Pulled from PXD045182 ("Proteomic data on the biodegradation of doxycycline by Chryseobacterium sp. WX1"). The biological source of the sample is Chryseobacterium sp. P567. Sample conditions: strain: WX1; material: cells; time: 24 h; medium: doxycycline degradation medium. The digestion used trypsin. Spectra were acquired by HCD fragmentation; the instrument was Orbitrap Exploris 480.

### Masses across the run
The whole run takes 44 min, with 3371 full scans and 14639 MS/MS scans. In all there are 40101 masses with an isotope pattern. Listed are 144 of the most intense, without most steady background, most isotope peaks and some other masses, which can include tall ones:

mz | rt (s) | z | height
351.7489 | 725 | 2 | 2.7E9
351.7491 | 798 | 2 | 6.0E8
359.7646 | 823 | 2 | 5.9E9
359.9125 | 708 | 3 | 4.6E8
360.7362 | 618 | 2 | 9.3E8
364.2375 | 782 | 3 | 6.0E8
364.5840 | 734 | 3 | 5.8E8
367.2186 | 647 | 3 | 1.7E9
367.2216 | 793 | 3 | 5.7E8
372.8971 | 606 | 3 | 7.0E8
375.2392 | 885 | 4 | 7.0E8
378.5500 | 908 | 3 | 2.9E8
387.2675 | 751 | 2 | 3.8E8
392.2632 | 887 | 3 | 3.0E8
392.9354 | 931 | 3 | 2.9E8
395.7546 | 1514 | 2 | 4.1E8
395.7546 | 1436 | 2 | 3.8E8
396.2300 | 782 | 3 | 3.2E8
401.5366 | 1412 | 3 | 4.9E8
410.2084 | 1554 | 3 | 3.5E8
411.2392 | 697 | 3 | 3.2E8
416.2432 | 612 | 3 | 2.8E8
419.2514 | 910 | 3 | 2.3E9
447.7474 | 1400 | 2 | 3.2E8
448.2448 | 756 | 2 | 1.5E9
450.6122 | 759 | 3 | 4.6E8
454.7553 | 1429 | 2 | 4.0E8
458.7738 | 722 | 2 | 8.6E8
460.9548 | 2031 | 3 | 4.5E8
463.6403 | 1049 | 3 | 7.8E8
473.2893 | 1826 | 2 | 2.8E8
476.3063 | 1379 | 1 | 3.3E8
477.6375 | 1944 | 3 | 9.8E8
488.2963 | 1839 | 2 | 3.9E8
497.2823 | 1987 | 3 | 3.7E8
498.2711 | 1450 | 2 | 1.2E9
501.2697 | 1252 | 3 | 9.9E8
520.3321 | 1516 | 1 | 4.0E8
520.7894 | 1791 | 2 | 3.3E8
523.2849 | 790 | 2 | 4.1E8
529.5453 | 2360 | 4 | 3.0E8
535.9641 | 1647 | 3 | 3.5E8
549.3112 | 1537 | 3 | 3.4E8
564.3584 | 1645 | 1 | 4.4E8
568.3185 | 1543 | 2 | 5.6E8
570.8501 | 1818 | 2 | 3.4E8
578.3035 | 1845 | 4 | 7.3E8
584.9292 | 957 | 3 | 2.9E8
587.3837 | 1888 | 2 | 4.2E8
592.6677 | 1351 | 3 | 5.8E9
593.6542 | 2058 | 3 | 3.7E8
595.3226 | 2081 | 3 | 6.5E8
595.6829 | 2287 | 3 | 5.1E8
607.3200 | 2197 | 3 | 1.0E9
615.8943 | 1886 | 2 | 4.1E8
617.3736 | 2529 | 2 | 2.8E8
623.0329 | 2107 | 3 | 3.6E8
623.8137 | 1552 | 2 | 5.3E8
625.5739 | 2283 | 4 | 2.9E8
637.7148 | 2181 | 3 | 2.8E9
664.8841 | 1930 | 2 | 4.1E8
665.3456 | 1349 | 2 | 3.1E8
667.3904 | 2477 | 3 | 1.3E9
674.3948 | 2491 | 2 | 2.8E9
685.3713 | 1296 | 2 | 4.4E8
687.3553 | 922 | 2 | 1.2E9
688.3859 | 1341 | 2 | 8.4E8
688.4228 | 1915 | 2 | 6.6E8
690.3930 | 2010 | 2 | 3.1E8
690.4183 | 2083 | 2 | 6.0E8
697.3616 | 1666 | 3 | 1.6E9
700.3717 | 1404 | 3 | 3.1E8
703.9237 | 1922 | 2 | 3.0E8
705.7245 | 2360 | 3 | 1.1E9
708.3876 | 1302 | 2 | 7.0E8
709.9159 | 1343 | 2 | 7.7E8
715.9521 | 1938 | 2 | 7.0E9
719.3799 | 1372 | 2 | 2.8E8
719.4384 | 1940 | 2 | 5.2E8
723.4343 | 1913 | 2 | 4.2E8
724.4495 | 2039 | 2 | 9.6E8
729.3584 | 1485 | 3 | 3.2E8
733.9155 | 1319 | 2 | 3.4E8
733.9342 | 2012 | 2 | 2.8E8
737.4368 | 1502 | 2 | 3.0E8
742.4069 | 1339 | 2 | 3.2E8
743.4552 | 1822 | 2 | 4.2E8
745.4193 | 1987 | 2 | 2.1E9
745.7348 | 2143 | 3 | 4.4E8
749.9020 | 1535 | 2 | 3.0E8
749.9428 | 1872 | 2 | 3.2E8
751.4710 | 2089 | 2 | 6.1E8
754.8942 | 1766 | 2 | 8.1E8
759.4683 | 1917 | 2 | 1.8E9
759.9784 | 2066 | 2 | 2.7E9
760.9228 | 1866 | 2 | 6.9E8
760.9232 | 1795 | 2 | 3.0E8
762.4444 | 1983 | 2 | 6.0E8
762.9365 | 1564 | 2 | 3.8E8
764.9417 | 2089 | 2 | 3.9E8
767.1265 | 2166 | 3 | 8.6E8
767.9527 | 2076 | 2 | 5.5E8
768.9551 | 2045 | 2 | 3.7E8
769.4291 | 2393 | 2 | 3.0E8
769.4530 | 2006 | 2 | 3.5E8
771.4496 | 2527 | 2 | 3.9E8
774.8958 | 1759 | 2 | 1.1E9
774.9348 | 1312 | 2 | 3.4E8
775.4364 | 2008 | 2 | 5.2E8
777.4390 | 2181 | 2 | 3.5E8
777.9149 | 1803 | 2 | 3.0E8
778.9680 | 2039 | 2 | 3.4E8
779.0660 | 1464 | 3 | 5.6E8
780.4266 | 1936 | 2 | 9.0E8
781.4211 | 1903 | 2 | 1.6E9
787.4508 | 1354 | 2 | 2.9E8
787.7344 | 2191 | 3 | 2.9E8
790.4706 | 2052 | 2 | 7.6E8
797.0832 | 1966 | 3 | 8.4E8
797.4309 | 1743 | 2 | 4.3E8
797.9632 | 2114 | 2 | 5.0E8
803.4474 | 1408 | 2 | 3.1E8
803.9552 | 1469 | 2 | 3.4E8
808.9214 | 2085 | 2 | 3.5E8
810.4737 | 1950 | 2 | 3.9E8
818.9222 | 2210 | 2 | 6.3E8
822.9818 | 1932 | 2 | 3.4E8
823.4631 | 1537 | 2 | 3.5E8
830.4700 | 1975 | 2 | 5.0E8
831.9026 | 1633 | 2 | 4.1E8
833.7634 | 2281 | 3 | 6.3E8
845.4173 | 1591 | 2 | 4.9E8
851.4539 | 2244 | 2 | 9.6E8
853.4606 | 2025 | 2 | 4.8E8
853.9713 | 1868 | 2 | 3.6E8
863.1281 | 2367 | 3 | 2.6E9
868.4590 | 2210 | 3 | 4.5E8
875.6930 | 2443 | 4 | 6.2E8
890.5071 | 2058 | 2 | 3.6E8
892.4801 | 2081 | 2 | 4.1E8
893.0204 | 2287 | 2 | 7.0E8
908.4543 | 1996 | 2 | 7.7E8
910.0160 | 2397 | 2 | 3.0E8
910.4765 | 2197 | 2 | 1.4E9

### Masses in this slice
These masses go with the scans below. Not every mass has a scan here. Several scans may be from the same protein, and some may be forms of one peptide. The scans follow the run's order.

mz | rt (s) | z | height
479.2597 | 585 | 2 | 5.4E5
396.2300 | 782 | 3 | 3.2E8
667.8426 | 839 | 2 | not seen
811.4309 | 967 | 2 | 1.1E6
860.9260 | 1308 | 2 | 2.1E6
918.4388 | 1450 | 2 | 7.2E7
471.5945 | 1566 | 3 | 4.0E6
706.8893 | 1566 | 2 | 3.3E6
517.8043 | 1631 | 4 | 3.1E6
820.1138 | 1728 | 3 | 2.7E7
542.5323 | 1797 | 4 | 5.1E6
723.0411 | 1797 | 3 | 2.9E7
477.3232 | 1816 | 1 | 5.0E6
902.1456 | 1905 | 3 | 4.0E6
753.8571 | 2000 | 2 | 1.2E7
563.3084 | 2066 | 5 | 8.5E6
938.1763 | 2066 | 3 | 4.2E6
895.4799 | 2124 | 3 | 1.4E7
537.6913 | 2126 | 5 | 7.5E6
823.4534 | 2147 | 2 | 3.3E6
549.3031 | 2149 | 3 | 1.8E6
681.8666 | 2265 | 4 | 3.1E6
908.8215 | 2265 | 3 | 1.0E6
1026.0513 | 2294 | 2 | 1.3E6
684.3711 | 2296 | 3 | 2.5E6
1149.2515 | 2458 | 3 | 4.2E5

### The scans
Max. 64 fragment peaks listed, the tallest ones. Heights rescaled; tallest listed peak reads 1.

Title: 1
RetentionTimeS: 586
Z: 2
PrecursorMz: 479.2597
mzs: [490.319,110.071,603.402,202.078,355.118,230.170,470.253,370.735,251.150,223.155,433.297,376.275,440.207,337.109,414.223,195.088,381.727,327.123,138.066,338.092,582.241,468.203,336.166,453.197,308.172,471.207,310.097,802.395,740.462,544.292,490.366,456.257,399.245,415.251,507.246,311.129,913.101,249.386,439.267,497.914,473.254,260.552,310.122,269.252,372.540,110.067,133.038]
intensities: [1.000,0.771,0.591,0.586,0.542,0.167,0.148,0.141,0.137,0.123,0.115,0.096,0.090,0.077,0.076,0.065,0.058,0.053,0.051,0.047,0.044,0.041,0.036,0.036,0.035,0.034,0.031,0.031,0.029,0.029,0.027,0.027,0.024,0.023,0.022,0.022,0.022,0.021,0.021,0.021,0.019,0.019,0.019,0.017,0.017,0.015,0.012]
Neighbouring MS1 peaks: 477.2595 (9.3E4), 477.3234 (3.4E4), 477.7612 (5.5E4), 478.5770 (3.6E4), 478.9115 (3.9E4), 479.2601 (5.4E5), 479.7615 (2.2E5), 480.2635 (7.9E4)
Plausible peptides:
* C[Carbamidomethyl]GHLGGK[TMT6plex]: confident, 99%
Peak annotations: imm(H) 110.071, internal-GH 195.088, internal-HL-CO 223.155, cleaved tag 230.170, internal-HL 251.150, internal-GHL 308.172, a3 327.123, b3-H2O 337.109, b3 355.118, y5²⁺ 370.735, y1 376.275, y6²⁺ 399.245, y2 433.297, a4 440.207, b4 468.203, parent-H2O²⁺ 470.253, y3 490.319, b6 582.241, y4 603.402, y5 740.462

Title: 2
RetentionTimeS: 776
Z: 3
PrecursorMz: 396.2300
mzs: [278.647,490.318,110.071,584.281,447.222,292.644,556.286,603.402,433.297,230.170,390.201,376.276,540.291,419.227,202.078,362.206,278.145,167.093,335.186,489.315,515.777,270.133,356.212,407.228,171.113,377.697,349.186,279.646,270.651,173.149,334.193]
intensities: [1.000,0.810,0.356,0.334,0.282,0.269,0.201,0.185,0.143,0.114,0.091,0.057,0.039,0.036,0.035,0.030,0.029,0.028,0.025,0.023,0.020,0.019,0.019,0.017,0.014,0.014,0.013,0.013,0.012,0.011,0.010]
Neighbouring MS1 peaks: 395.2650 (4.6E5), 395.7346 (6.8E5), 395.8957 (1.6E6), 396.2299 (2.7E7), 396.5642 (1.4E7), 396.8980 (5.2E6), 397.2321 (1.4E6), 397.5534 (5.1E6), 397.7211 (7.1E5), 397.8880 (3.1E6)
Compared with scan 1, this peptide measures about 229.16 Da heavier. The peaks in common include scan 1's y1, y2, y3 and y4. Shifted by that mass: that scan's b3 to 584.281.
Plausible peptides:
* [TMT6plex]-C[Carbamidomethyl]GHLGGK[TMT6plex]: confident, 99%
Peak annotations: imm(H) 110.071, internal-LG 171.113, cleaved tag 230.170, b3²⁺ 292.644, b4²⁺ 349.186, a1 362.206, y1 376.276, b5²⁺ 377.697, b1 390.201, a2 419.227, y2 433.297, b2 447.222, y3 490.318, a3 556.286, b3 584.281, y4 603.402

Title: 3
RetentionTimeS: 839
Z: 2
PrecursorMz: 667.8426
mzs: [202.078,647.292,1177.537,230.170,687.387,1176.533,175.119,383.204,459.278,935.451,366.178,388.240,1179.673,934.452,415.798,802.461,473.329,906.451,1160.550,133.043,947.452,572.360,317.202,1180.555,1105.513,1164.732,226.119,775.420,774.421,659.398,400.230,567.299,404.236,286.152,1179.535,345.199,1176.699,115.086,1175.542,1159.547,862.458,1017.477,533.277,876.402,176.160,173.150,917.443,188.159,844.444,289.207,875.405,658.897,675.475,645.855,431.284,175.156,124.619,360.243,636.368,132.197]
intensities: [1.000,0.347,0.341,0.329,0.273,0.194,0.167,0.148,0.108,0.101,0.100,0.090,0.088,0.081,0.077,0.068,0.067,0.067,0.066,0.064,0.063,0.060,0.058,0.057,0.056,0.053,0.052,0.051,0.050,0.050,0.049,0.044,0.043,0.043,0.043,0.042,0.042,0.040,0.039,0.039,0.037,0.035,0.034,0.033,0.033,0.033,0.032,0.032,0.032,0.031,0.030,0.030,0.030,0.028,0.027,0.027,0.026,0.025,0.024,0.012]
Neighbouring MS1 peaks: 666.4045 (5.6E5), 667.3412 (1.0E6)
Plausible peptides:
* [TMT6plex]-SAALDSC[Carbamidomethyl]PQR with an M+1 precursor: confident, 99%
Peak annotations: imm(C(cam)) 133.043, y1 175.119, cleaved tag 230.170, y2-NH3 286.152, a1 289.207, b1 317.202, a2 360.243, y3-NH3 383.204, b2 388.240, y3 400.230, a3 431.284, b3 459.278, b4 572.360, y5 647.292, b5 687.387, b6 774.421, b6 isotope 775.420, y7 875.405, y7 isotope 876.402, a7 906.451, b7 934.452, b7 isotope 935.451, y9 1017.477

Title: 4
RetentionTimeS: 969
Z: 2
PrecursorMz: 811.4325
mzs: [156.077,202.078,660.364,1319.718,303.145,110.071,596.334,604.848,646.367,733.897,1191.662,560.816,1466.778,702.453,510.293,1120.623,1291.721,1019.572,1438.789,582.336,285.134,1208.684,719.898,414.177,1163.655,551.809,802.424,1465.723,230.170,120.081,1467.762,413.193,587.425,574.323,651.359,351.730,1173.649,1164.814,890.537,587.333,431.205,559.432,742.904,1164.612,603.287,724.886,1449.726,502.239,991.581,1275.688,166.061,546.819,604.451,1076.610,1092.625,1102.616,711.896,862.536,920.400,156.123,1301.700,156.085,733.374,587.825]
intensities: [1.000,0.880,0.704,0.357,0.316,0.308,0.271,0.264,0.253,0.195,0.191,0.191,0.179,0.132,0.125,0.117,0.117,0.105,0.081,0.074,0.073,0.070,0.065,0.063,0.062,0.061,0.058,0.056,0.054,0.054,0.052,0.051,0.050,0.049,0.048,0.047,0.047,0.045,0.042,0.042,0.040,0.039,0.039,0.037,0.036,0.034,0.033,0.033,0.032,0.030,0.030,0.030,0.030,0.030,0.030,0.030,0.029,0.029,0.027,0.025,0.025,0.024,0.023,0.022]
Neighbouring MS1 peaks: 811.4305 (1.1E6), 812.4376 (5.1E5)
Plausible peptides:
* [TMT6plex]-K[TMT6plex]DSTETAQFH: confident, 99%
Peak annotations: imm(H) 110.071, imm(F) 120.081, y1 156.077, cleaved tag 230.170, y2-H2O 285.134, y2 303.145, y3-H2O 413.193, y3-NH3 414.177, y3 431.205, y4 502.239, b5²⁺ 510.293, b6-H2O²⁺ 551.809, a1 559.432, b6²⁺ 560.816, b7-H2O²⁺ 587.333, b1 587.425, b7-NH3²⁺ 587.825, b7²⁺ 596.334, y5 603.287, b8-H2O²⁺ 651.359, b8²⁺ 660.364, b2 702.453, b9-H2O²⁺ 724.886, b9²⁺ 733.897, parent-H2O²⁺ 802.424, a4 862.536, b4 890.537, y8 920.400, a5 991.581, b5 1019.572, a6 1092.625, b6-H2O 1102.616, b6 1120.623, b7-H2O 1173.649, b7 1191.662, a8 1291.721, b8-H2O 1301.700, b8 1319.718, a9 1438.789, b9 1466.778

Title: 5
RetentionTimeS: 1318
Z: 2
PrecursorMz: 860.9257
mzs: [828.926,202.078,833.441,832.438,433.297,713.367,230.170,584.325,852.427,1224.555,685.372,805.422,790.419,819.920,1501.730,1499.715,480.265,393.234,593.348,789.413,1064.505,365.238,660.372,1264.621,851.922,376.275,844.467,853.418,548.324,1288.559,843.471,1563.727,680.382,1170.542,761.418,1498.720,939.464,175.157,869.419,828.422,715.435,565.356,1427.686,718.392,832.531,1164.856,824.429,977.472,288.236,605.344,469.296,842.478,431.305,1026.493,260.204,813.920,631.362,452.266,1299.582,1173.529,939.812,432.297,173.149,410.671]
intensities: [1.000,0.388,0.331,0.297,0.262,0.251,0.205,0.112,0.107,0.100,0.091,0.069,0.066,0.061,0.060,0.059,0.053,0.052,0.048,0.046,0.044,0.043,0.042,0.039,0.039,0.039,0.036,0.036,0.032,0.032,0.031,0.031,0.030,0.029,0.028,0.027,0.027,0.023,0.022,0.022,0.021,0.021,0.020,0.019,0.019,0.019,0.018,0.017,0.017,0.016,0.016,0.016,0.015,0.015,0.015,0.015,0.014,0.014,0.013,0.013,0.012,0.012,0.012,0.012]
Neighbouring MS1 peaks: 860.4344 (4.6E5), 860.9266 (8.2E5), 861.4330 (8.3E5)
Plausible peptides:
* [TMT6plex]-YSLSGDSSM[Oxidation]N[Deamidated]GK[TMT6plex]: confident, 99%
Peak annotations: cleaved tag 230.170, a1 365.238, y1 376.275, b1 393.234, y2 433.297, a2 452.266, b2 480.265, y3 548.324, a3 565.356, b3 593.348, y4-CH4SO 631.362, b4 680.382, y5-CH4SO 718.392, y6-CH4SO 805.422, parent-CH4SO²⁺ 828.926, parent-H2O²⁺ 851.922, b6 852.427, y6 869.419, b7 939.464, y8-CH4SO 977.472, b8 1026.493, y9-CH4SO 1064.505, b9 1173.529, y10-NH3 1224.555, y11-CH4SO 1264.621, b10 1288.559

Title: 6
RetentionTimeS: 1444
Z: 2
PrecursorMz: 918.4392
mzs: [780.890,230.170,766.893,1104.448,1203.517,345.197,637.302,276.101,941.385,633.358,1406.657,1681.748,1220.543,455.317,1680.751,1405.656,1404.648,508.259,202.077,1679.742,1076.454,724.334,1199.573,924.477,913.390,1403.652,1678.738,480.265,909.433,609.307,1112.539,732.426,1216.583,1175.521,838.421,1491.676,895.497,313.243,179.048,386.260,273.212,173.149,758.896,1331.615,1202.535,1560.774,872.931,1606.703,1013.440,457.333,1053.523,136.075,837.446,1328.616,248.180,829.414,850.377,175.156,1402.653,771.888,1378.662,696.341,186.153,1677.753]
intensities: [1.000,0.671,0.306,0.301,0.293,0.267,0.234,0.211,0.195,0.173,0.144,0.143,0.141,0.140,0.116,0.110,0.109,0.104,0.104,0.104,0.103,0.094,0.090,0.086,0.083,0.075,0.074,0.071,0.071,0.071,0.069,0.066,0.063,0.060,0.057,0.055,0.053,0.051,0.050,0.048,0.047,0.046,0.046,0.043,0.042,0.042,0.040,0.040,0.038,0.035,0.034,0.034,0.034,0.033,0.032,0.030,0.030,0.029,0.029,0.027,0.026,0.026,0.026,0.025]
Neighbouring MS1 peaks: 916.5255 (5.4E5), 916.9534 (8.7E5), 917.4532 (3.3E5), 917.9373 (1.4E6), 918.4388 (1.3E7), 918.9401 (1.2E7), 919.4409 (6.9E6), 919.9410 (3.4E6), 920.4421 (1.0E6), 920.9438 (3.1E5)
Plausible peptides:
* [TMT6plex]-DYESGC[Carbamidomethyl]YVK[TMT6plex]PC[Carbamidomethyl]: confident, 99%
Peak annotations: imm(Y) 136.075, y1 179.048, cleaved tag 230.170, y2 276.101, b1 345.197, internal-K[TMT6plex]P 455.317, internal-VK[TMT6plex] 457.333, a2 480.265, b2 508.259, a3 609.307, y3 633.358, b3 637.302, a4 696.341, b4 724.334, y4 732.426, b9-H2O²⁺ 771.888, b9²⁺ 780.890, b10²⁺ 829.414, y5 895.497, parent-H2O²⁺ 909.433, a6 913.390, b6 941.385, a7 1076.454, b7 1104.448, y7 1112.539, a8 1175.521, y8 1199.573, b8 1203.517, y9 1328.616, y10 1491.676, b9 1560.774

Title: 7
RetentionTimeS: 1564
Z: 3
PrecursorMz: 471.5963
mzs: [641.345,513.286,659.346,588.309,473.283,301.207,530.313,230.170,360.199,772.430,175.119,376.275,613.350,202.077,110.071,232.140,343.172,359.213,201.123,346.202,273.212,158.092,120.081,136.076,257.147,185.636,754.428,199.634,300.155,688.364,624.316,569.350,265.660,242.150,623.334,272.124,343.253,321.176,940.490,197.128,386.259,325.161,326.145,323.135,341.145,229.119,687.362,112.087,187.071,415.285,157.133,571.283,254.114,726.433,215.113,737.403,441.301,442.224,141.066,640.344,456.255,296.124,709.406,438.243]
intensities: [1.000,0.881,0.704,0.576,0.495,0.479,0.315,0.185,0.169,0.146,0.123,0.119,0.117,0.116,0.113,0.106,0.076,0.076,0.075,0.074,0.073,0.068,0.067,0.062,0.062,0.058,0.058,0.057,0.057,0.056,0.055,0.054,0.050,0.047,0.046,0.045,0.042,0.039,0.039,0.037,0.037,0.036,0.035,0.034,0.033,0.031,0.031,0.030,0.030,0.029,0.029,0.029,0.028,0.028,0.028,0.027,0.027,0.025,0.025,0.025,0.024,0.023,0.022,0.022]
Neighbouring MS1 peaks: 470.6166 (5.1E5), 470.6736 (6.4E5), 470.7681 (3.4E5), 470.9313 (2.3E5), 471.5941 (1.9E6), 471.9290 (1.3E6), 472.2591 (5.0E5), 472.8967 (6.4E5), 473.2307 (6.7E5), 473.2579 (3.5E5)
Plausible peptides:
* [TMT6plex]-APDQLADLQGR: confident, 99%
Peak annotations: imm(R-NH3) 112.087, y1-NH3 158.092, y1 175.119, internal-AD 187.071, internal-DL-CO 201.123, y2-NH3 215.113, internal-DL 229.119, cleaved tag 230.170, y2 232.140, internal-QL 242.150, a1 273.212, internal-LAD 300.155, b1 301.207, internal-PDQ 341.145, y3-NH3 343.172, y3 360.199, y4-NH3 456.255, y4 473.283, b3 513.286, y5-NH3 571.283, y5 588.309, a4 613.350, b4-H2O 623.334, b4-NH3 624.316, b4 641.345, y6 659.346, a5 726.433, b5-NH3 737.403, b5 754.428, y7 772.430, b7 940.490

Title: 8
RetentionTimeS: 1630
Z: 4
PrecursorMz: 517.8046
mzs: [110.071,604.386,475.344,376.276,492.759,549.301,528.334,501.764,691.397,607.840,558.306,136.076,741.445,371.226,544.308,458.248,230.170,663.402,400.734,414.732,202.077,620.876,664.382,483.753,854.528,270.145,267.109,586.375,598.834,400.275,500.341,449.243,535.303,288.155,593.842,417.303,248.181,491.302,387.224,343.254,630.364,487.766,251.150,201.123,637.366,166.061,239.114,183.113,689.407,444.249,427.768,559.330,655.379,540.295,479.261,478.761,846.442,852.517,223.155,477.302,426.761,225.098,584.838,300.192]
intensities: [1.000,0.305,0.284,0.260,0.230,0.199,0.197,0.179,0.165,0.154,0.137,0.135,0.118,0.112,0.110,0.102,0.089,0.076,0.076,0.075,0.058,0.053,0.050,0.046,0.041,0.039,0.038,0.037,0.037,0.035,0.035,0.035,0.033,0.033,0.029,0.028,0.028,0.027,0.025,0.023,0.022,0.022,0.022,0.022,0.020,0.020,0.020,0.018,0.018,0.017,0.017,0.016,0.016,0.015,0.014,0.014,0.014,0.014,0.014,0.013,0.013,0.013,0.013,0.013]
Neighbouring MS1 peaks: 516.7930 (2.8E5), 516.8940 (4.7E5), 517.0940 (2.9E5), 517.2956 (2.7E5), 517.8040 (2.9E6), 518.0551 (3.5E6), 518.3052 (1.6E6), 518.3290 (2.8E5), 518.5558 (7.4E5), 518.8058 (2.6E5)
Plausible peptides:
* [TMT6plex]-IGQYHSSIVLHEVK[TMT6plex]: confident, 99%
Peak annotations: imm(H) 110.071, imm(Y) 136.076, internal-SI-H2O 183.113, internal-SI 201.123, internal-LH-CO 223.155, internal-HS 225.098, cleaved tag 230.170, internal-HE-CO 239.114, internal-LH 251.150, internal-HE 267.109, internal-SSI-H2O 270.145, internal-SSI 288.155, internal-SIV 300.192, b1 343.254, y4²⁺ 371.226, y1 376.276, internal-SSIV 387.224, b2 400.275, b5²⁺ 414.732, y5²⁺ 427.768, b6-H2O²⁺ 449.243, b6²⁺ 458.248, y2 475.344, y6²⁺ 477.302, internal-VLHE 479.261, b7-H2O²⁺ 492.759, a3 500.341, b7²⁺ 501.764, b3 528.334, b8-H2O²⁺ 549.301, b8²⁺ 558.306, y3-H2O 586.375, b9-H2O²⁺ 598.834, y3 604.386, b9²⁺ 607.840, y9²⁺ 620.876, b10-H2O²⁺ 655.379, a4 663.402, b10²⁺ 664.382, y10²⁺ 689.407, b4 691.397, y4 741.445, y5 854.528

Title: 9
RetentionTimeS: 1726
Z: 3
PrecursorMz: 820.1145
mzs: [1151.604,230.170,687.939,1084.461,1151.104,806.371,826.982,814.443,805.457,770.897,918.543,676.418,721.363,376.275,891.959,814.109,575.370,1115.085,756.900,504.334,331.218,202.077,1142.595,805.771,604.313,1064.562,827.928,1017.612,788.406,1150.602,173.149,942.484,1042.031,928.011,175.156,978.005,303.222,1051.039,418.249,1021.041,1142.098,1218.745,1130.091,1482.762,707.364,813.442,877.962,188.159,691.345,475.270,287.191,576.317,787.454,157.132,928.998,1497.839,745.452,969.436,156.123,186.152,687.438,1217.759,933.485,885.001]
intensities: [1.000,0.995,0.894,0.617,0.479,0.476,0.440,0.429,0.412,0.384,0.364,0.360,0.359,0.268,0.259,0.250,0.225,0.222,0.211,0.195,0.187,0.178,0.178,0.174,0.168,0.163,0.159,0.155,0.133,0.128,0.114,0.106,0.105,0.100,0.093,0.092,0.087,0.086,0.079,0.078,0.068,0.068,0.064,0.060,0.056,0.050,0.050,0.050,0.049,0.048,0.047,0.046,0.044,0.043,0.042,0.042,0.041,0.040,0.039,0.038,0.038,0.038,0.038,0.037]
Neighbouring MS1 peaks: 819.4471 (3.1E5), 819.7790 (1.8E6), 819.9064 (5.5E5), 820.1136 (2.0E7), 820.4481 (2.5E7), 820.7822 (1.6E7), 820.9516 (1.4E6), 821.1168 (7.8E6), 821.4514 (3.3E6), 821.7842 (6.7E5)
Plausible peptides:
* [TMT6plex]-TSGESDYDK[TMT6plex]VIETAQK[TMT6plex]: confident, 99%
Peak annotations: cleaved tag 230.170, a1 303.222, b1 331.218, y1 376.275, b2 418.249, b3 475.270, y2 504.334, y3 575.370, a4 576.317, b4 604.313, y4 676.418, y8²⁺ 687.939, b5 691.345, b9²⁺ 721.363, y9²⁺ 745.452, b10²⁺ 770.897, y5-H2O 787.454, y5 805.457, b6 806.371, parent-H2O³⁺ 814.109, parent-NH3³⁺ 814.443, y10²⁺ 826.982, b12²⁺ 891.959, y6 918.543, y12²⁺ 928.011, b13-H2O²⁺ 933.485, b13²⁺ 942.484, b7 969.436, b14²⁺ 978.005, y7 1017.612, y14²⁺ 1021.041, b15²⁺ 1042.031, y15²⁺ 1064.562, b8 1084.461

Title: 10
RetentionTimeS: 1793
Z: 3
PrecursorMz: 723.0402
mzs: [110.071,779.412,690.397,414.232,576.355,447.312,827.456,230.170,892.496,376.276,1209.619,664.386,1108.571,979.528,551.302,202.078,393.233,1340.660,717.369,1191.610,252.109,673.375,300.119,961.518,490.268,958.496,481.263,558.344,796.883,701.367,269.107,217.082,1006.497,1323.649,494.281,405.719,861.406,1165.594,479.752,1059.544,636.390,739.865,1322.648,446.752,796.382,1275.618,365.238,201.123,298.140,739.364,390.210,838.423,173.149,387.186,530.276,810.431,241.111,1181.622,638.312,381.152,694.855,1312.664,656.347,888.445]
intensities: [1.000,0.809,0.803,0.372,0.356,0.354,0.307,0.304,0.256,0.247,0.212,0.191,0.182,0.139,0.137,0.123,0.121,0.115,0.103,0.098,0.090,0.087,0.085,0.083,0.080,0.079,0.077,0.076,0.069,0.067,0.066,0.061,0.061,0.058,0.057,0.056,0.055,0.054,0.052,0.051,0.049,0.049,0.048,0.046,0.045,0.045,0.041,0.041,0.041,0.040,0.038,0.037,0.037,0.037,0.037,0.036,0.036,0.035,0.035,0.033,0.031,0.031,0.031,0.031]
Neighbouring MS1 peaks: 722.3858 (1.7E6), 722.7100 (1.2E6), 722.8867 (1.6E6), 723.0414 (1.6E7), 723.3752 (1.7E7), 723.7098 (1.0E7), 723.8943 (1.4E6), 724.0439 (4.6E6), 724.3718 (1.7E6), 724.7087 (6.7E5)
Plausible peptides:
* [TMT6plex]-YTGIDISETMHNEAK[TMT6plex]: confident, 99%
Peak annotations: imm(H) 110.071, internal-IS 201.123, internal-SE 217.082, cleaved tag 230.170, internal-MH-CO 241.111, internal-HN 252.109, internal-MH 269.107, a1 365.238, y1 376.276, internal-HNE 381.152, internal-TGID 387.186, b1 393.233, y5-NH3²⁺ 405.719, y5²⁺ 414.232, y2 447.312, y6²⁺ 479.752, b2 494.281, y7²⁺ 530.276, b3 551.302, y3-H2O 558.344, y3 576.355, a4 636.390, y9²⁺ 638.312, b4 664.386, y4-NH3 673.375, y4 690.397, y10²⁺ 694.855, parent-NH3³⁺ 717.369, b11²⁺ 739.364, b11²⁺ isotope 739.865, b5 779.412, b12²⁺ 796.382, b12²⁺ isotope 796.883, y5-NH3 810.431, y5 827.456, b6 892.496, y6 958.496, b7-H2O 961.518, b7 979.528, y7 1059.544, b8 1108.571, a9 1181.622, b9-H2O 1191.610, b9 1209.619, y9 1275.618, a10 1312.664, b10-H2O 1322.648, b10-H2O isotope 1323.649, b10 1340.660

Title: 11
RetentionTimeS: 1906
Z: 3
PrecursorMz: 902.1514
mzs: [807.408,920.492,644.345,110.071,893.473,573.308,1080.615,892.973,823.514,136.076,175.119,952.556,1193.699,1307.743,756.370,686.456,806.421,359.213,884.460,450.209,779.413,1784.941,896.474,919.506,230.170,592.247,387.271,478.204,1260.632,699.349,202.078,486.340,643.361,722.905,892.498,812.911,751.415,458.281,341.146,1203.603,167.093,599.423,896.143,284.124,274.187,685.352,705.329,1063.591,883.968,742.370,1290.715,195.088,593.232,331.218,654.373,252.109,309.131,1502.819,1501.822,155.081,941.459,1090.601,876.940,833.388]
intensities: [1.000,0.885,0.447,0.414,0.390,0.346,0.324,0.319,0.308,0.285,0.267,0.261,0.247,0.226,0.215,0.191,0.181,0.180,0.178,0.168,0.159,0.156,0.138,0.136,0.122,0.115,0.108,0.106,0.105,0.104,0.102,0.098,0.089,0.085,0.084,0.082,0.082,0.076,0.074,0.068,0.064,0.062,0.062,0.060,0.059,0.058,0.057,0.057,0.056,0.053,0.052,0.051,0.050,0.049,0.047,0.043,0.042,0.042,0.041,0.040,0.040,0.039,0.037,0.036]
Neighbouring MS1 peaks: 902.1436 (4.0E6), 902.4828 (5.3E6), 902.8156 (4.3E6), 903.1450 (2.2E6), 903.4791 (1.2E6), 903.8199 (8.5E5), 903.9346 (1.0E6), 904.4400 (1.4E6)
Plausible peptides:
* [TMT6plex]-EVN[Deamidated]AYIPGEGHNLQEHSIVLVR: probable, 90%
Peak annotations: imm(H) 110.071, imm(Y) 136.076, internal-PG 155.081, internal-GH-CO 167.093, y1 175.119, internal-GH 195.088, cleaved tag 230.170, internal-HN 252.109, y2 274.187, internal-PGE 284.124, internal-GHN 309.131, a1 331.218, internal-PGEG 341.146, b1 359.213, y3 387.271, b2 458.281, internal-PGEGH 478.204, y4 486.340, b3 573.308, internal-PGEGHN 592.247, y5 599.423, b4 644.345, y11²⁺ 654.373, y6 686.456, b11²⁺ 699.349, y12²⁺ 722.905, y13²⁺ 751.415, b12²⁺ 756.370, a5 779.413, b5 807.408, b13²⁺ 812.911, y7 823.514, b14²⁺ 876.940, y16-H2O²⁺ 883.968, y16-NH3²⁺ 884.460, a6 892.498, y16²⁺ 892.973, y16²⁺ isotope 893.473, parent-H2O³⁺ 896.143, parent-NH3³⁺ 896.474, b6 920.492, b15²⁺ 941.459, y8 952.556, y9-NH3 1063.591, y9 1080.615, y10 1193.699, b9 1203.603, b10 1260.632, y11-NH3 1290.715, y11 1307.743, y13 1501.822, y13 isotope 1502.819, y16 1784.941

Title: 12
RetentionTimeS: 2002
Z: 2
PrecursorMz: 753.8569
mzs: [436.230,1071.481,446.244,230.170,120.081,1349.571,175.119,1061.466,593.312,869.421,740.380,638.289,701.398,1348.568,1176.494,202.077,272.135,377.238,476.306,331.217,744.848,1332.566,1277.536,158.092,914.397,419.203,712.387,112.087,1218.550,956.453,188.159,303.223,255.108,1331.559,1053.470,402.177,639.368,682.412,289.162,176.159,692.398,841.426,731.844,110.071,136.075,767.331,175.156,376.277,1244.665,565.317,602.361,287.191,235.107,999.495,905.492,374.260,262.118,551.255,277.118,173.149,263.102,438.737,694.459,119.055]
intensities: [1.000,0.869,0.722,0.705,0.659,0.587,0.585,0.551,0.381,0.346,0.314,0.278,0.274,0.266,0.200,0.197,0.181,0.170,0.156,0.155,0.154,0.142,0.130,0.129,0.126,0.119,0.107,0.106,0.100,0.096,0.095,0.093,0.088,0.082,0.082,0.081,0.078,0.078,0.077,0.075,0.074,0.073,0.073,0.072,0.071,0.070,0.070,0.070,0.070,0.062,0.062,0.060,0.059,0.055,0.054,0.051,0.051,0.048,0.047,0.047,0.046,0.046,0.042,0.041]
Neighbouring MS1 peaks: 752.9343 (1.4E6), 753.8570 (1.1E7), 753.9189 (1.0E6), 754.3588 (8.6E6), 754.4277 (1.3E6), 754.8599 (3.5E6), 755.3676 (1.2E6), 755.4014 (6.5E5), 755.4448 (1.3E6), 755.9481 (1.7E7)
Plausible peptides:
* [TMT6plex]-TDFFESDFNR: confident, 99%
Peak annotations: imm(R-NH3) 112.087, imm(F) 120.081, y1-NH3 158.092, y1 175.119, cleaved tag 230.170, internal-DF-CO 235.107, internal-FN 262.118, internal-DF 263.102, y2-NH3 272.135, internal-FE 277.118, y2 289.162, a1 303.223, b1 331.217, y3-NH3 419.203, y3 436.230, b2 446.244, y4 551.255, a3 565.317, b3 593.312, y5 638.289, a4 712.387, b4 740.380, parent-H2O²⁺ 744.848, y6 767.331, a5 841.426, b5 869.421, y7 914.397, b6 956.453, b7-H2O 1053.470, y8 1061.466, b7 1071.481, y9 1176.494, b8 1218.550

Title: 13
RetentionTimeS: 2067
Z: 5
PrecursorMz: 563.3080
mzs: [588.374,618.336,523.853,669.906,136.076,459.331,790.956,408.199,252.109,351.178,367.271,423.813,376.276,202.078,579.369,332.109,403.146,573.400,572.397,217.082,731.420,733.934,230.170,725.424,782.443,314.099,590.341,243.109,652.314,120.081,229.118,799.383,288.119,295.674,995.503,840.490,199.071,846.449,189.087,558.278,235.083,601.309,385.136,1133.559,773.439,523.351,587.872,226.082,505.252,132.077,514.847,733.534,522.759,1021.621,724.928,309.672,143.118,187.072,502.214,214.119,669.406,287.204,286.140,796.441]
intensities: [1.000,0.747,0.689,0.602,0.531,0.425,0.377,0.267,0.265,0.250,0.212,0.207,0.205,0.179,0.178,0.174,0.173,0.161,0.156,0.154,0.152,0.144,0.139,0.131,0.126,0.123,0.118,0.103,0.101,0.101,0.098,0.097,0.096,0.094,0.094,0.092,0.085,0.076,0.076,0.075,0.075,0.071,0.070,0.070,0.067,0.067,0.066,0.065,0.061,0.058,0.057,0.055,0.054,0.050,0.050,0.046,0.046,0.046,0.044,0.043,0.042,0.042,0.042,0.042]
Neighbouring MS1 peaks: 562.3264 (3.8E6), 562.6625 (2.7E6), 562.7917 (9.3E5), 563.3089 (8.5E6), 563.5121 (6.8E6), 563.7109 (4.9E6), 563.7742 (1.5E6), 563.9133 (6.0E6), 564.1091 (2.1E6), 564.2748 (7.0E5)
Plausible peptides:
* NHVGPLIDTDAVNQYEEAIK[TMT6plex]K[TMT6plex]: confident, 99%
Peak annotations: imm(Y) 136.076, internal-DA 187.072, internal-DT-CO 189.087, internal-DT-H2O 199.071, internal-VN 214.119, internal-DT 217.082, internal-ID 229.118, cleaved tag 230.170, b2-NH3 235.083, internal-NQ 243.109, b2 252.109, internal-DAV 286.140, internal-TDA 288.119, b6²⁺ 309.672, internal-DTD-H2O 314.099, internal-DTD 332.109, b3 351.178, y2²⁺ 367.271, y1 376.276, internal-DTDA 403.146, b4 408.199, y3²⁺ 423.813, y4²⁺ 459.331, b5 505.252, y5-H2O²⁺ 514.847, b10-H2O²⁺ 522.759, y5²⁺ 523.853, b11-H2O²⁺ 558.278, y6-H2O²⁺ 579.369, y6²⁺ 588.374, a6 590.341, b6-NH3 601.309, b6 618.336, y7²⁺ 669.906, y8-H2O²⁺ 724.928, y8-NH3²⁺ 725.424, b7 731.420, y2 733.534, y8²⁺ 733.934, y9-NH3²⁺ 782.443, y9²⁺ 790.956, y10²⁺ 840.490, b8 846.449, b11 1133.559

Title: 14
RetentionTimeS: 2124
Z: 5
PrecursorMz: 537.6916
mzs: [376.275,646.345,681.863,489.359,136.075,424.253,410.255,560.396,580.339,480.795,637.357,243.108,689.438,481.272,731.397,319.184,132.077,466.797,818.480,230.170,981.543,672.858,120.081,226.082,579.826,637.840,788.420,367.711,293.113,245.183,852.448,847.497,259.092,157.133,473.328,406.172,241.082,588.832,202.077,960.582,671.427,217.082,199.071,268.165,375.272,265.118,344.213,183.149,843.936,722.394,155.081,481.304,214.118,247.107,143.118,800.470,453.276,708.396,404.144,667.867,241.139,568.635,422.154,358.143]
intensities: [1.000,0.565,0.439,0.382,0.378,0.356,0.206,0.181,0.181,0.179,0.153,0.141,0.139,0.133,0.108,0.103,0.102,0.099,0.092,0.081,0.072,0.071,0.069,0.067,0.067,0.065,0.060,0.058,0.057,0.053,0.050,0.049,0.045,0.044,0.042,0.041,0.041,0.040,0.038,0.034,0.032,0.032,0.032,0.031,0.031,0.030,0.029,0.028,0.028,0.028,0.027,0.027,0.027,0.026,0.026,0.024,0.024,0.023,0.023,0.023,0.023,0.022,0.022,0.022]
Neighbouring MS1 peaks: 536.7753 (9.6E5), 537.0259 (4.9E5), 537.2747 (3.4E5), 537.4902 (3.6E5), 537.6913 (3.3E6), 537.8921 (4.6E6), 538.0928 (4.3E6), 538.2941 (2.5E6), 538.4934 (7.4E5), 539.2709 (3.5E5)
Plausible peptides:
* [TMT6plex]-NHVGPLIDTDAVNQYEEAIK[TMT6plex]: confident, 99%
Peak annotations: imm(Y) 136.075, internal-GP 155.081, internal-DT-H2O 199.071, internal-VN 214.118, internal-DT 217.082, cleaved tag 230.170, internal-EE-H2O 241.082, b2²⁺ 241.139, internal-NQ 243.108, y2²⁺ 245.183, internal-EE 259.092, internal-YE-CO 265.118, internal-GPL 268.165, internal-YE 293.113, b4²⁺ 319.184, b1 344.213, b5²⁺ 367.711, y1 376.275, internal-YEE-H2O 404.144, internal-NQY 406.172, internal-YEE 422.154, b6²⁺ 424.253, a2 453.276, b7²⁺ 480.795, b2 481.272, y2 489.359, y3 560.396, b9-H2O²⁺ 579.826, b3 580.339, b9²⁺ 588.832, b4 637.357, b10²⁺ 646.345, y4-H2O 671.427, b11-H2O²⁺ 672.858, b11²⁺ 681.863, y4 689.438, b12-H2O²⁺ 722.394, b12²⁺ 731.397, b13²⁺ 788.420, y5-H2O 800.470, y5 818.480, b14-NH3²⁺ 843.936, b6 847.497, b14²⁺ 852.448, b7 960.582, y6 981.543

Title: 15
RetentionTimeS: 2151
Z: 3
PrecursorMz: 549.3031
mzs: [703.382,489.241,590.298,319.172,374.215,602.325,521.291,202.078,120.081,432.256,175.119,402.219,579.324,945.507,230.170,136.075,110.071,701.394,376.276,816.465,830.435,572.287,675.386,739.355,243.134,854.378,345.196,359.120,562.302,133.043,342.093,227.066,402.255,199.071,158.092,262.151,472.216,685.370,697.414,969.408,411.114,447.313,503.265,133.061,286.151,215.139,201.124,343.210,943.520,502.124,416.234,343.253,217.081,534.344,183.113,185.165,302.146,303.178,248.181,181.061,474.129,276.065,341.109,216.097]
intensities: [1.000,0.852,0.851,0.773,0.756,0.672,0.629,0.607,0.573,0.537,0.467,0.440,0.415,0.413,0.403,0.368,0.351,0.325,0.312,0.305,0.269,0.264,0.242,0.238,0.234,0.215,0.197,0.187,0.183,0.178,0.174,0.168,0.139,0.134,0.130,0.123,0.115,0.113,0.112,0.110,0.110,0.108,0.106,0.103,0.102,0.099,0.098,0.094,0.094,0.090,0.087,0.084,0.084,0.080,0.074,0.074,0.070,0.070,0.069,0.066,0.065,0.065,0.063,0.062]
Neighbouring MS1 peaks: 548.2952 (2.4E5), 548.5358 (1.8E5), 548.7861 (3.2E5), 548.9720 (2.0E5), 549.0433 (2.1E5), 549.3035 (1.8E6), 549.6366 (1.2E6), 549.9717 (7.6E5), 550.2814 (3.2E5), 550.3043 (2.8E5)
Plausible peptides:
* [TMT6plex]-GESSILEVLN[Deamidated]AQR: confident, 99%
Peak annotations: y1-NH3 158.092, y1 175.119, internal-SI-H2O 183.113, internal-ES-H2O 199.071, internal-SI 201.124, internal-LE-CO 215.139, internal-ES 217.081, cleaved tag 230.170, internal-LE 243.134, y2-NH3 286.151, y2 303.178, y3 374.215, b2 416.234, y4-NH3 472.216, y4 489.241, b3 503.265, a4 562.302, b4-H2O 572.287, b4 590.298, y5 602.325, a5 675.386, b5-H2O 685.370, y6 701.394, b5 703.382, b6 816.465, y7 830.435, y8 943.520, b7 945.507

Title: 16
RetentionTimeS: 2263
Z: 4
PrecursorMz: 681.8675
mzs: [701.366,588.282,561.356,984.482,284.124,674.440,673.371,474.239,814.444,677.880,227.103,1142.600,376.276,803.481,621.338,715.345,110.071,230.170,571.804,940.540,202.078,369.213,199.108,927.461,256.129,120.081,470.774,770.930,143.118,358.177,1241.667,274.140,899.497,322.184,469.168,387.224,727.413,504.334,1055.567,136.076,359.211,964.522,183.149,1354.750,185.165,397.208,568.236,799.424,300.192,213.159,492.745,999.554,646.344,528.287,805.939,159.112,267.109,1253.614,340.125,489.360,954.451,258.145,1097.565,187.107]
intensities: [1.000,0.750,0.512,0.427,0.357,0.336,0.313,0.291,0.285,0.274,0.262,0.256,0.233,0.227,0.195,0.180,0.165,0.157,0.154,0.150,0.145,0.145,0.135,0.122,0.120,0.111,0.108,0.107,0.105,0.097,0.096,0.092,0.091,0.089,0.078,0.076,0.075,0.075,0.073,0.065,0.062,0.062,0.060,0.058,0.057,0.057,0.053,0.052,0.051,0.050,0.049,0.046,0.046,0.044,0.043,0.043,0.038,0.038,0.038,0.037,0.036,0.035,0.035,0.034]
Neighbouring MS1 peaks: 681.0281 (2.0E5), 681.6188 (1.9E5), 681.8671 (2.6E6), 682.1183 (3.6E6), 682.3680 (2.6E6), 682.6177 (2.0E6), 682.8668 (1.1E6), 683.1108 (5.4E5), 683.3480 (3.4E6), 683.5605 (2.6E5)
Plausible peptides:
* [TMT6plex]-EN[Deamidated]NLPEGISSVLVSDHEIGQK[TMT6plex]: probable, 95%
Peak annotations: imm(H) 110.071, internal-SV-CO 159.112, internal-VL-CO 185.165, internal-SV 187.107, internal-PE-CO 199.108, internal-VL 213.159, internal-PE 227.103, cleaved tag 230.170, internal-SSV-H2O 256.129, internal-GIS 258.145, internal-HE 267.109, internal-SSV 274.140, internal-PEG 284.124, internal-SVL 300.192, internal-SDH 340.125, b1 359.211, y1 376.276, internal-ISSV 387.224, internal-LPEG 397.208, internal-SDHE 469.168, y6²⁺ 470.774, b2 474.239, y2 504.334, y7²⁺ 528.287, y3 561.356, y8²⁺ 571.804, b3 588.282, y9²⁺ 621.338, a4 673.371, y4 674.440, y10²⁺ 677.880, b4 701.366, y11²⁺ 727.413, y12²⁺ 770.930, y5 803.481, y13-NH3²⁺ 805.939, y13²⁺ 814.444, y15²⁺ 899.497, b6 927.461, y6 940.540, b7 984.482, y7 1055.567, b8 1097.565, y8 1142.600, y9 1241.667, b10-H2O 1253.614, y10 1354.750

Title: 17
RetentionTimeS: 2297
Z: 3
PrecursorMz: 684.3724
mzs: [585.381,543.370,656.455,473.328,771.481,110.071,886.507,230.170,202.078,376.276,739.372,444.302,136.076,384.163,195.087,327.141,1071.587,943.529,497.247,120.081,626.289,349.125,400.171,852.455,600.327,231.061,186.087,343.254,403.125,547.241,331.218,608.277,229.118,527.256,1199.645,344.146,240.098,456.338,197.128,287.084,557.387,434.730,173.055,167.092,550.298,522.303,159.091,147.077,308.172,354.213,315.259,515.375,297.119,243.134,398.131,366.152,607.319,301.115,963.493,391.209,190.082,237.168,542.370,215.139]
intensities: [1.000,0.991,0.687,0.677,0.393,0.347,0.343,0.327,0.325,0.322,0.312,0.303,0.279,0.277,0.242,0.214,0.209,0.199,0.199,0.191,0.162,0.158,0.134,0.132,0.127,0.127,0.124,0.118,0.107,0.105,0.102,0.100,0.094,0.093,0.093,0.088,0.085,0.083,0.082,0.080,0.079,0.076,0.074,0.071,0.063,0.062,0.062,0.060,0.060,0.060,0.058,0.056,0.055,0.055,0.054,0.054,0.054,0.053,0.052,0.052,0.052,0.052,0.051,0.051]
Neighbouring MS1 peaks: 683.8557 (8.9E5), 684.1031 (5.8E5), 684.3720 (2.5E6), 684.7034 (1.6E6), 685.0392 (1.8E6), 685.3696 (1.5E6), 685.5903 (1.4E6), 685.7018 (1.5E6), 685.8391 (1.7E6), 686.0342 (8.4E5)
Plausible peptides:
* [TMT6plex]-TLVIDDGQQILEIGHGN: confident, 99%
Peak annotations: imm(H) 110.071, internal-GH-CO 167.092, y2-NH3 173.055, internal-GQ 186.087, y2 190.082, internal-GH 195.087, internal-LE-CO 215.139, internal-ID 229.118, cleaved tag 230.170, internal-DD 231.061, internal-LE 243.134, internal-DGQ 301.115, internal-IGH 308.172, y3 327.141, b1 331.218, internal-IDD 344.146, y4-H2O 366.152, y4 384.163, b2 444.302, y5 497.247, a3 515.375, b3 543.370, y6-H2O 608.277, y6 626.289, b4 656.455, y7 739.372, b5 771.481, y8 852.455, b6 886.507, b7 943.529, y9-NH3 963.493, b8 1071.587, b9 1199.645

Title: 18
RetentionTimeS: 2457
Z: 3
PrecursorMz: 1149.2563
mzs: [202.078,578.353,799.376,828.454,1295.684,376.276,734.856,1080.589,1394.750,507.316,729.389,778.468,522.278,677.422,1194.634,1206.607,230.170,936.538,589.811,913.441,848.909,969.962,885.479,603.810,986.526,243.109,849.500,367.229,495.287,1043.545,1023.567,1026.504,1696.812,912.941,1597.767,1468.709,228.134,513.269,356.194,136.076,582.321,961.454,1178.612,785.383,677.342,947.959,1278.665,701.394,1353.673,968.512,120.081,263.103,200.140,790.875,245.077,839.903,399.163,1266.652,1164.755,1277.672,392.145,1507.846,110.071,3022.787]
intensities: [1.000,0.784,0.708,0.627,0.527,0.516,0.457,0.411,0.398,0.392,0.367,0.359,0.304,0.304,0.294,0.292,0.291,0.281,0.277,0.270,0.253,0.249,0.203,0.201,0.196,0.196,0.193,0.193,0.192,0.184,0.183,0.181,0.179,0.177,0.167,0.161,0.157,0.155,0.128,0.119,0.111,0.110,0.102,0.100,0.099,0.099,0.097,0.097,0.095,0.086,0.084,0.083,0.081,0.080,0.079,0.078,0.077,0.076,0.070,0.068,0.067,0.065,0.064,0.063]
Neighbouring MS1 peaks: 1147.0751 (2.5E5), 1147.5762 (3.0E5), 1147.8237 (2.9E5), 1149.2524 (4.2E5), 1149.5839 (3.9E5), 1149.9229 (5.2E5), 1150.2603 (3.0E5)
Plausible peptides:
* [TMT6plex]-HQSFVGTGYFDEVQNIVTNGSSATVAMK[TMT6plex]: confident, 99%
Peak annotations: imm(H) 110.071, imm(F) 120.081, imm(Y) 136.076, internal-VQ-CO 200.140, internal-VQ 228.134, cleaved tag 230.170, internal-QN 243.109, internal-DE 245.077, internal-FD 263.103, b4-H2O²⁺ 356.194, b1 367.229, y1 376.276, internal-FDE 392.145, b2 495.287, y2 507.316, b8-H2O²⁺ 513.269, b8²⁺ 522.278, y3 578.353, b3 582.321, b9²⁺ 603.810, b10²⁺ 677.342, y4 677.422, a4 701.394, b4 729.389, b11²⁺ 734.856, y5 778.468, b12²⁺ 799.376, b5 828.454, b13-H2O²⁺ 839.903, b13²⁺ 848.909, y6 849.500, b6 885.479, b14²⁺ 912.941, b14²⁺ isotope 913.441, y7 936.538, b15-NH3²⁺ 961.454, b7-H2O 968.512, b15²⁺ 969.962, b7 986.526, y8 1023.567, b16²⁺ 1026.504, b8 1043.545, y9 1080.589, a9 1178.612, y10 1194.634, b9 1206.607, y11-H2O 1277.672, y11-NH3 1278.665, y11 1295.684, b10 1353.673, y12 1394.750, b11 1468.709, y13 1507.846, b13 1696.812

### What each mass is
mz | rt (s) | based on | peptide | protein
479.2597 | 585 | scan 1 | C[Carbamidomethyl]GHLGGK[TMT6plex] | aceA
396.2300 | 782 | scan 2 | [TMT6plex]-C[Carbamidomethyl]GHLGGK[TMT6plex] | aceA
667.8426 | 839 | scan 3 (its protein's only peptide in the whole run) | [TMT6plex]-SAALDSC[Carbamidomethyl]PQR with an M+1 precursor | rpsL (rests on one peptide)
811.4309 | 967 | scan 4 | [TMT6plex]-K[TMT6plex]DSTETAQFH | aceA
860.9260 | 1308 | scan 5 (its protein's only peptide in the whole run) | [TMT6plex]-YSLSGDSSM[Oxidation]N[Deamidated]GK[TMT6plex] | TerD family protein (A0A411DJW9) (rests on one peptide)
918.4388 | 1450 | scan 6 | [TMT6plex]-DYESGC[Carbamidomethyl]YVK[TMT6plex]PC[Carbamidomethyl] | aldehyde dehydrogenase (NAD(+)) (A0A411DTN4)
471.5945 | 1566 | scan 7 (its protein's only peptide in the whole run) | [TMT6plex]-APDQLADLQGR | fusA (rests on one peptide)
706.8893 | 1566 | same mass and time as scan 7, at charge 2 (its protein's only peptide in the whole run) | [TMT6plex]-APDQLADLQGR | fusA (rests on one peptide)
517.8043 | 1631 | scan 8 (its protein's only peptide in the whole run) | [TMT6plex]-IGQYHSSIVLHEVK[TMT6plex] | Lrp/AsnC family transcriptional regulator (A0A1Z3VYL9) (rests on one peptide)
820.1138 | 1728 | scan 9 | [TMT6plex]-TSGESDYDK[TMT6plex]VIETAQK[TMT6plex] | aldehyde dehydrogenase (NAD(+)) (A0A411DTN4)
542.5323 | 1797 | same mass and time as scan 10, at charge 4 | [TMT6plex]-YTGIDISETMHNEAK[TMT6plex] | Class I SAM-dependent methyltransferase (A0A411DLR3)
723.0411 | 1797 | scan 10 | [TMT6plex]-YTGIDISETMHNEAK[TMT6plex] | Class I SAM-dependent methyltransferase (A0A411DLR3)
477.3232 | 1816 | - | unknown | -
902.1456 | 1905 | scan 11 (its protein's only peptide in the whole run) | [TMT6plex]-EVN[Deamidated]AYIPGEGHNLQEHSIVLVR | rpsL (rests on one peptide)
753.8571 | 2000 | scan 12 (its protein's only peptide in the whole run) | [TMT6plex]-TDFFESDFNR | Cell division protein FtsB (A0A0N0IVC8) (rests on one peptide)
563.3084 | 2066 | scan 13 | NHVGPLIDTDAVNQYEEAIK[TMT6plex]K[TMT6plex] | aldehyde dehydrogenase (NAD(+)) (A0A411DTN4)
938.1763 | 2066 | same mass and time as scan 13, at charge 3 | NHVGPLIDTDAVNQYEEAIK[TMT6plex]K[TMT6plex] | aldehyde dehydrogenase (NAD(+)) (A0A411DTN4)
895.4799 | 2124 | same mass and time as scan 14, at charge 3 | [TMT6plex]-NHVGPLIDTDAVNQYEEAIK[TMT6plex] | aldehyde dehydrogenase (NAD(+)) (A0A411DTN4)
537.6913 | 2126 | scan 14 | [TMT6plex]-NHVGPLIDTDAVNQYEEAIK[TMT6plex] | aldehyde dehydrogenase (NAD(+)) (A0A411DTN4)
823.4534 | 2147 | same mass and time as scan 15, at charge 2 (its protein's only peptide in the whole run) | [TMT6plex]-GESSILEVLN[Deamidated]AQR | TolC family protein (A0A411DK44) (rests on one peptide)
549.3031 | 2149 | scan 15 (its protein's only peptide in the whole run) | [TMT6plex]-GESSILEVLN[Deamidated]AQR | TolC family protein (A0A411DK44) (rests on one peptide)
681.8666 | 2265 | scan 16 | [TMT6plex]-EN[Deamidated]NLPEGISSVLVSDHEIGQK[TMT6plex] | aldehyde dehydrogenase (NAD(+)) (A0A411DTN4)
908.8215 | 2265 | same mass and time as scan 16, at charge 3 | [TMT6plex]-EN[Deamidated]NLPEGISSVLVSDHEIGQK[TMT6plex] | aldehyde dehydrogenase (NAD(+)) (A0A411DTN4)
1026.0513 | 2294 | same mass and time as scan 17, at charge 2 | [TMT6plex]-TLVIDDGQQILEIGHGN | Class I SAM-dependent methyltransferase (A0A411DLR3)
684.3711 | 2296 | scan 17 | [TMT6plex]-TLVIDDGQQILEIGHGN | Class I SAM-dependent methyltransferase (A0A411DLR3)
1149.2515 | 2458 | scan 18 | [TMT6plex]-HQSFVGTGYFDEVQNIVTNGSSATVAMK[TMT6plex] | aceA

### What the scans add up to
- Scans 1, 2, 4 and 18: 3 peptides of Isocitrate lyase (aceA, A0A411DK10, Chryseobacterium indologenes). These scans cover residues 188-194 and 390-426 of its 426 residues.
- Scans 3 and 11: 2 peptides of Small ribosomal subunit protein uS12 (rpsL, A0A0N1KSB0, Chryseobacterium indologenes). These scans cover residues 21-30 and 62-83 of its 137 residues.
- Scans 6, 9, 13, 14 and 16: 5 peptides of aldehyde dehydrogenase (NAD(+)) (EU348_22115, A0A411DTN4, Chryseobacterium indologenes). These scans cover residues 55-70, 213-233, 340-360 and 379-389 of its 516 residues.
- Scans 10 and 17: 2 peptides of Class I SAM-dependent methyltransferase (EU348_08905, A0A411DLR3, Chryseobacterium indologenes). These scans cover residues 42-58 and 74-88 of its 216 residues.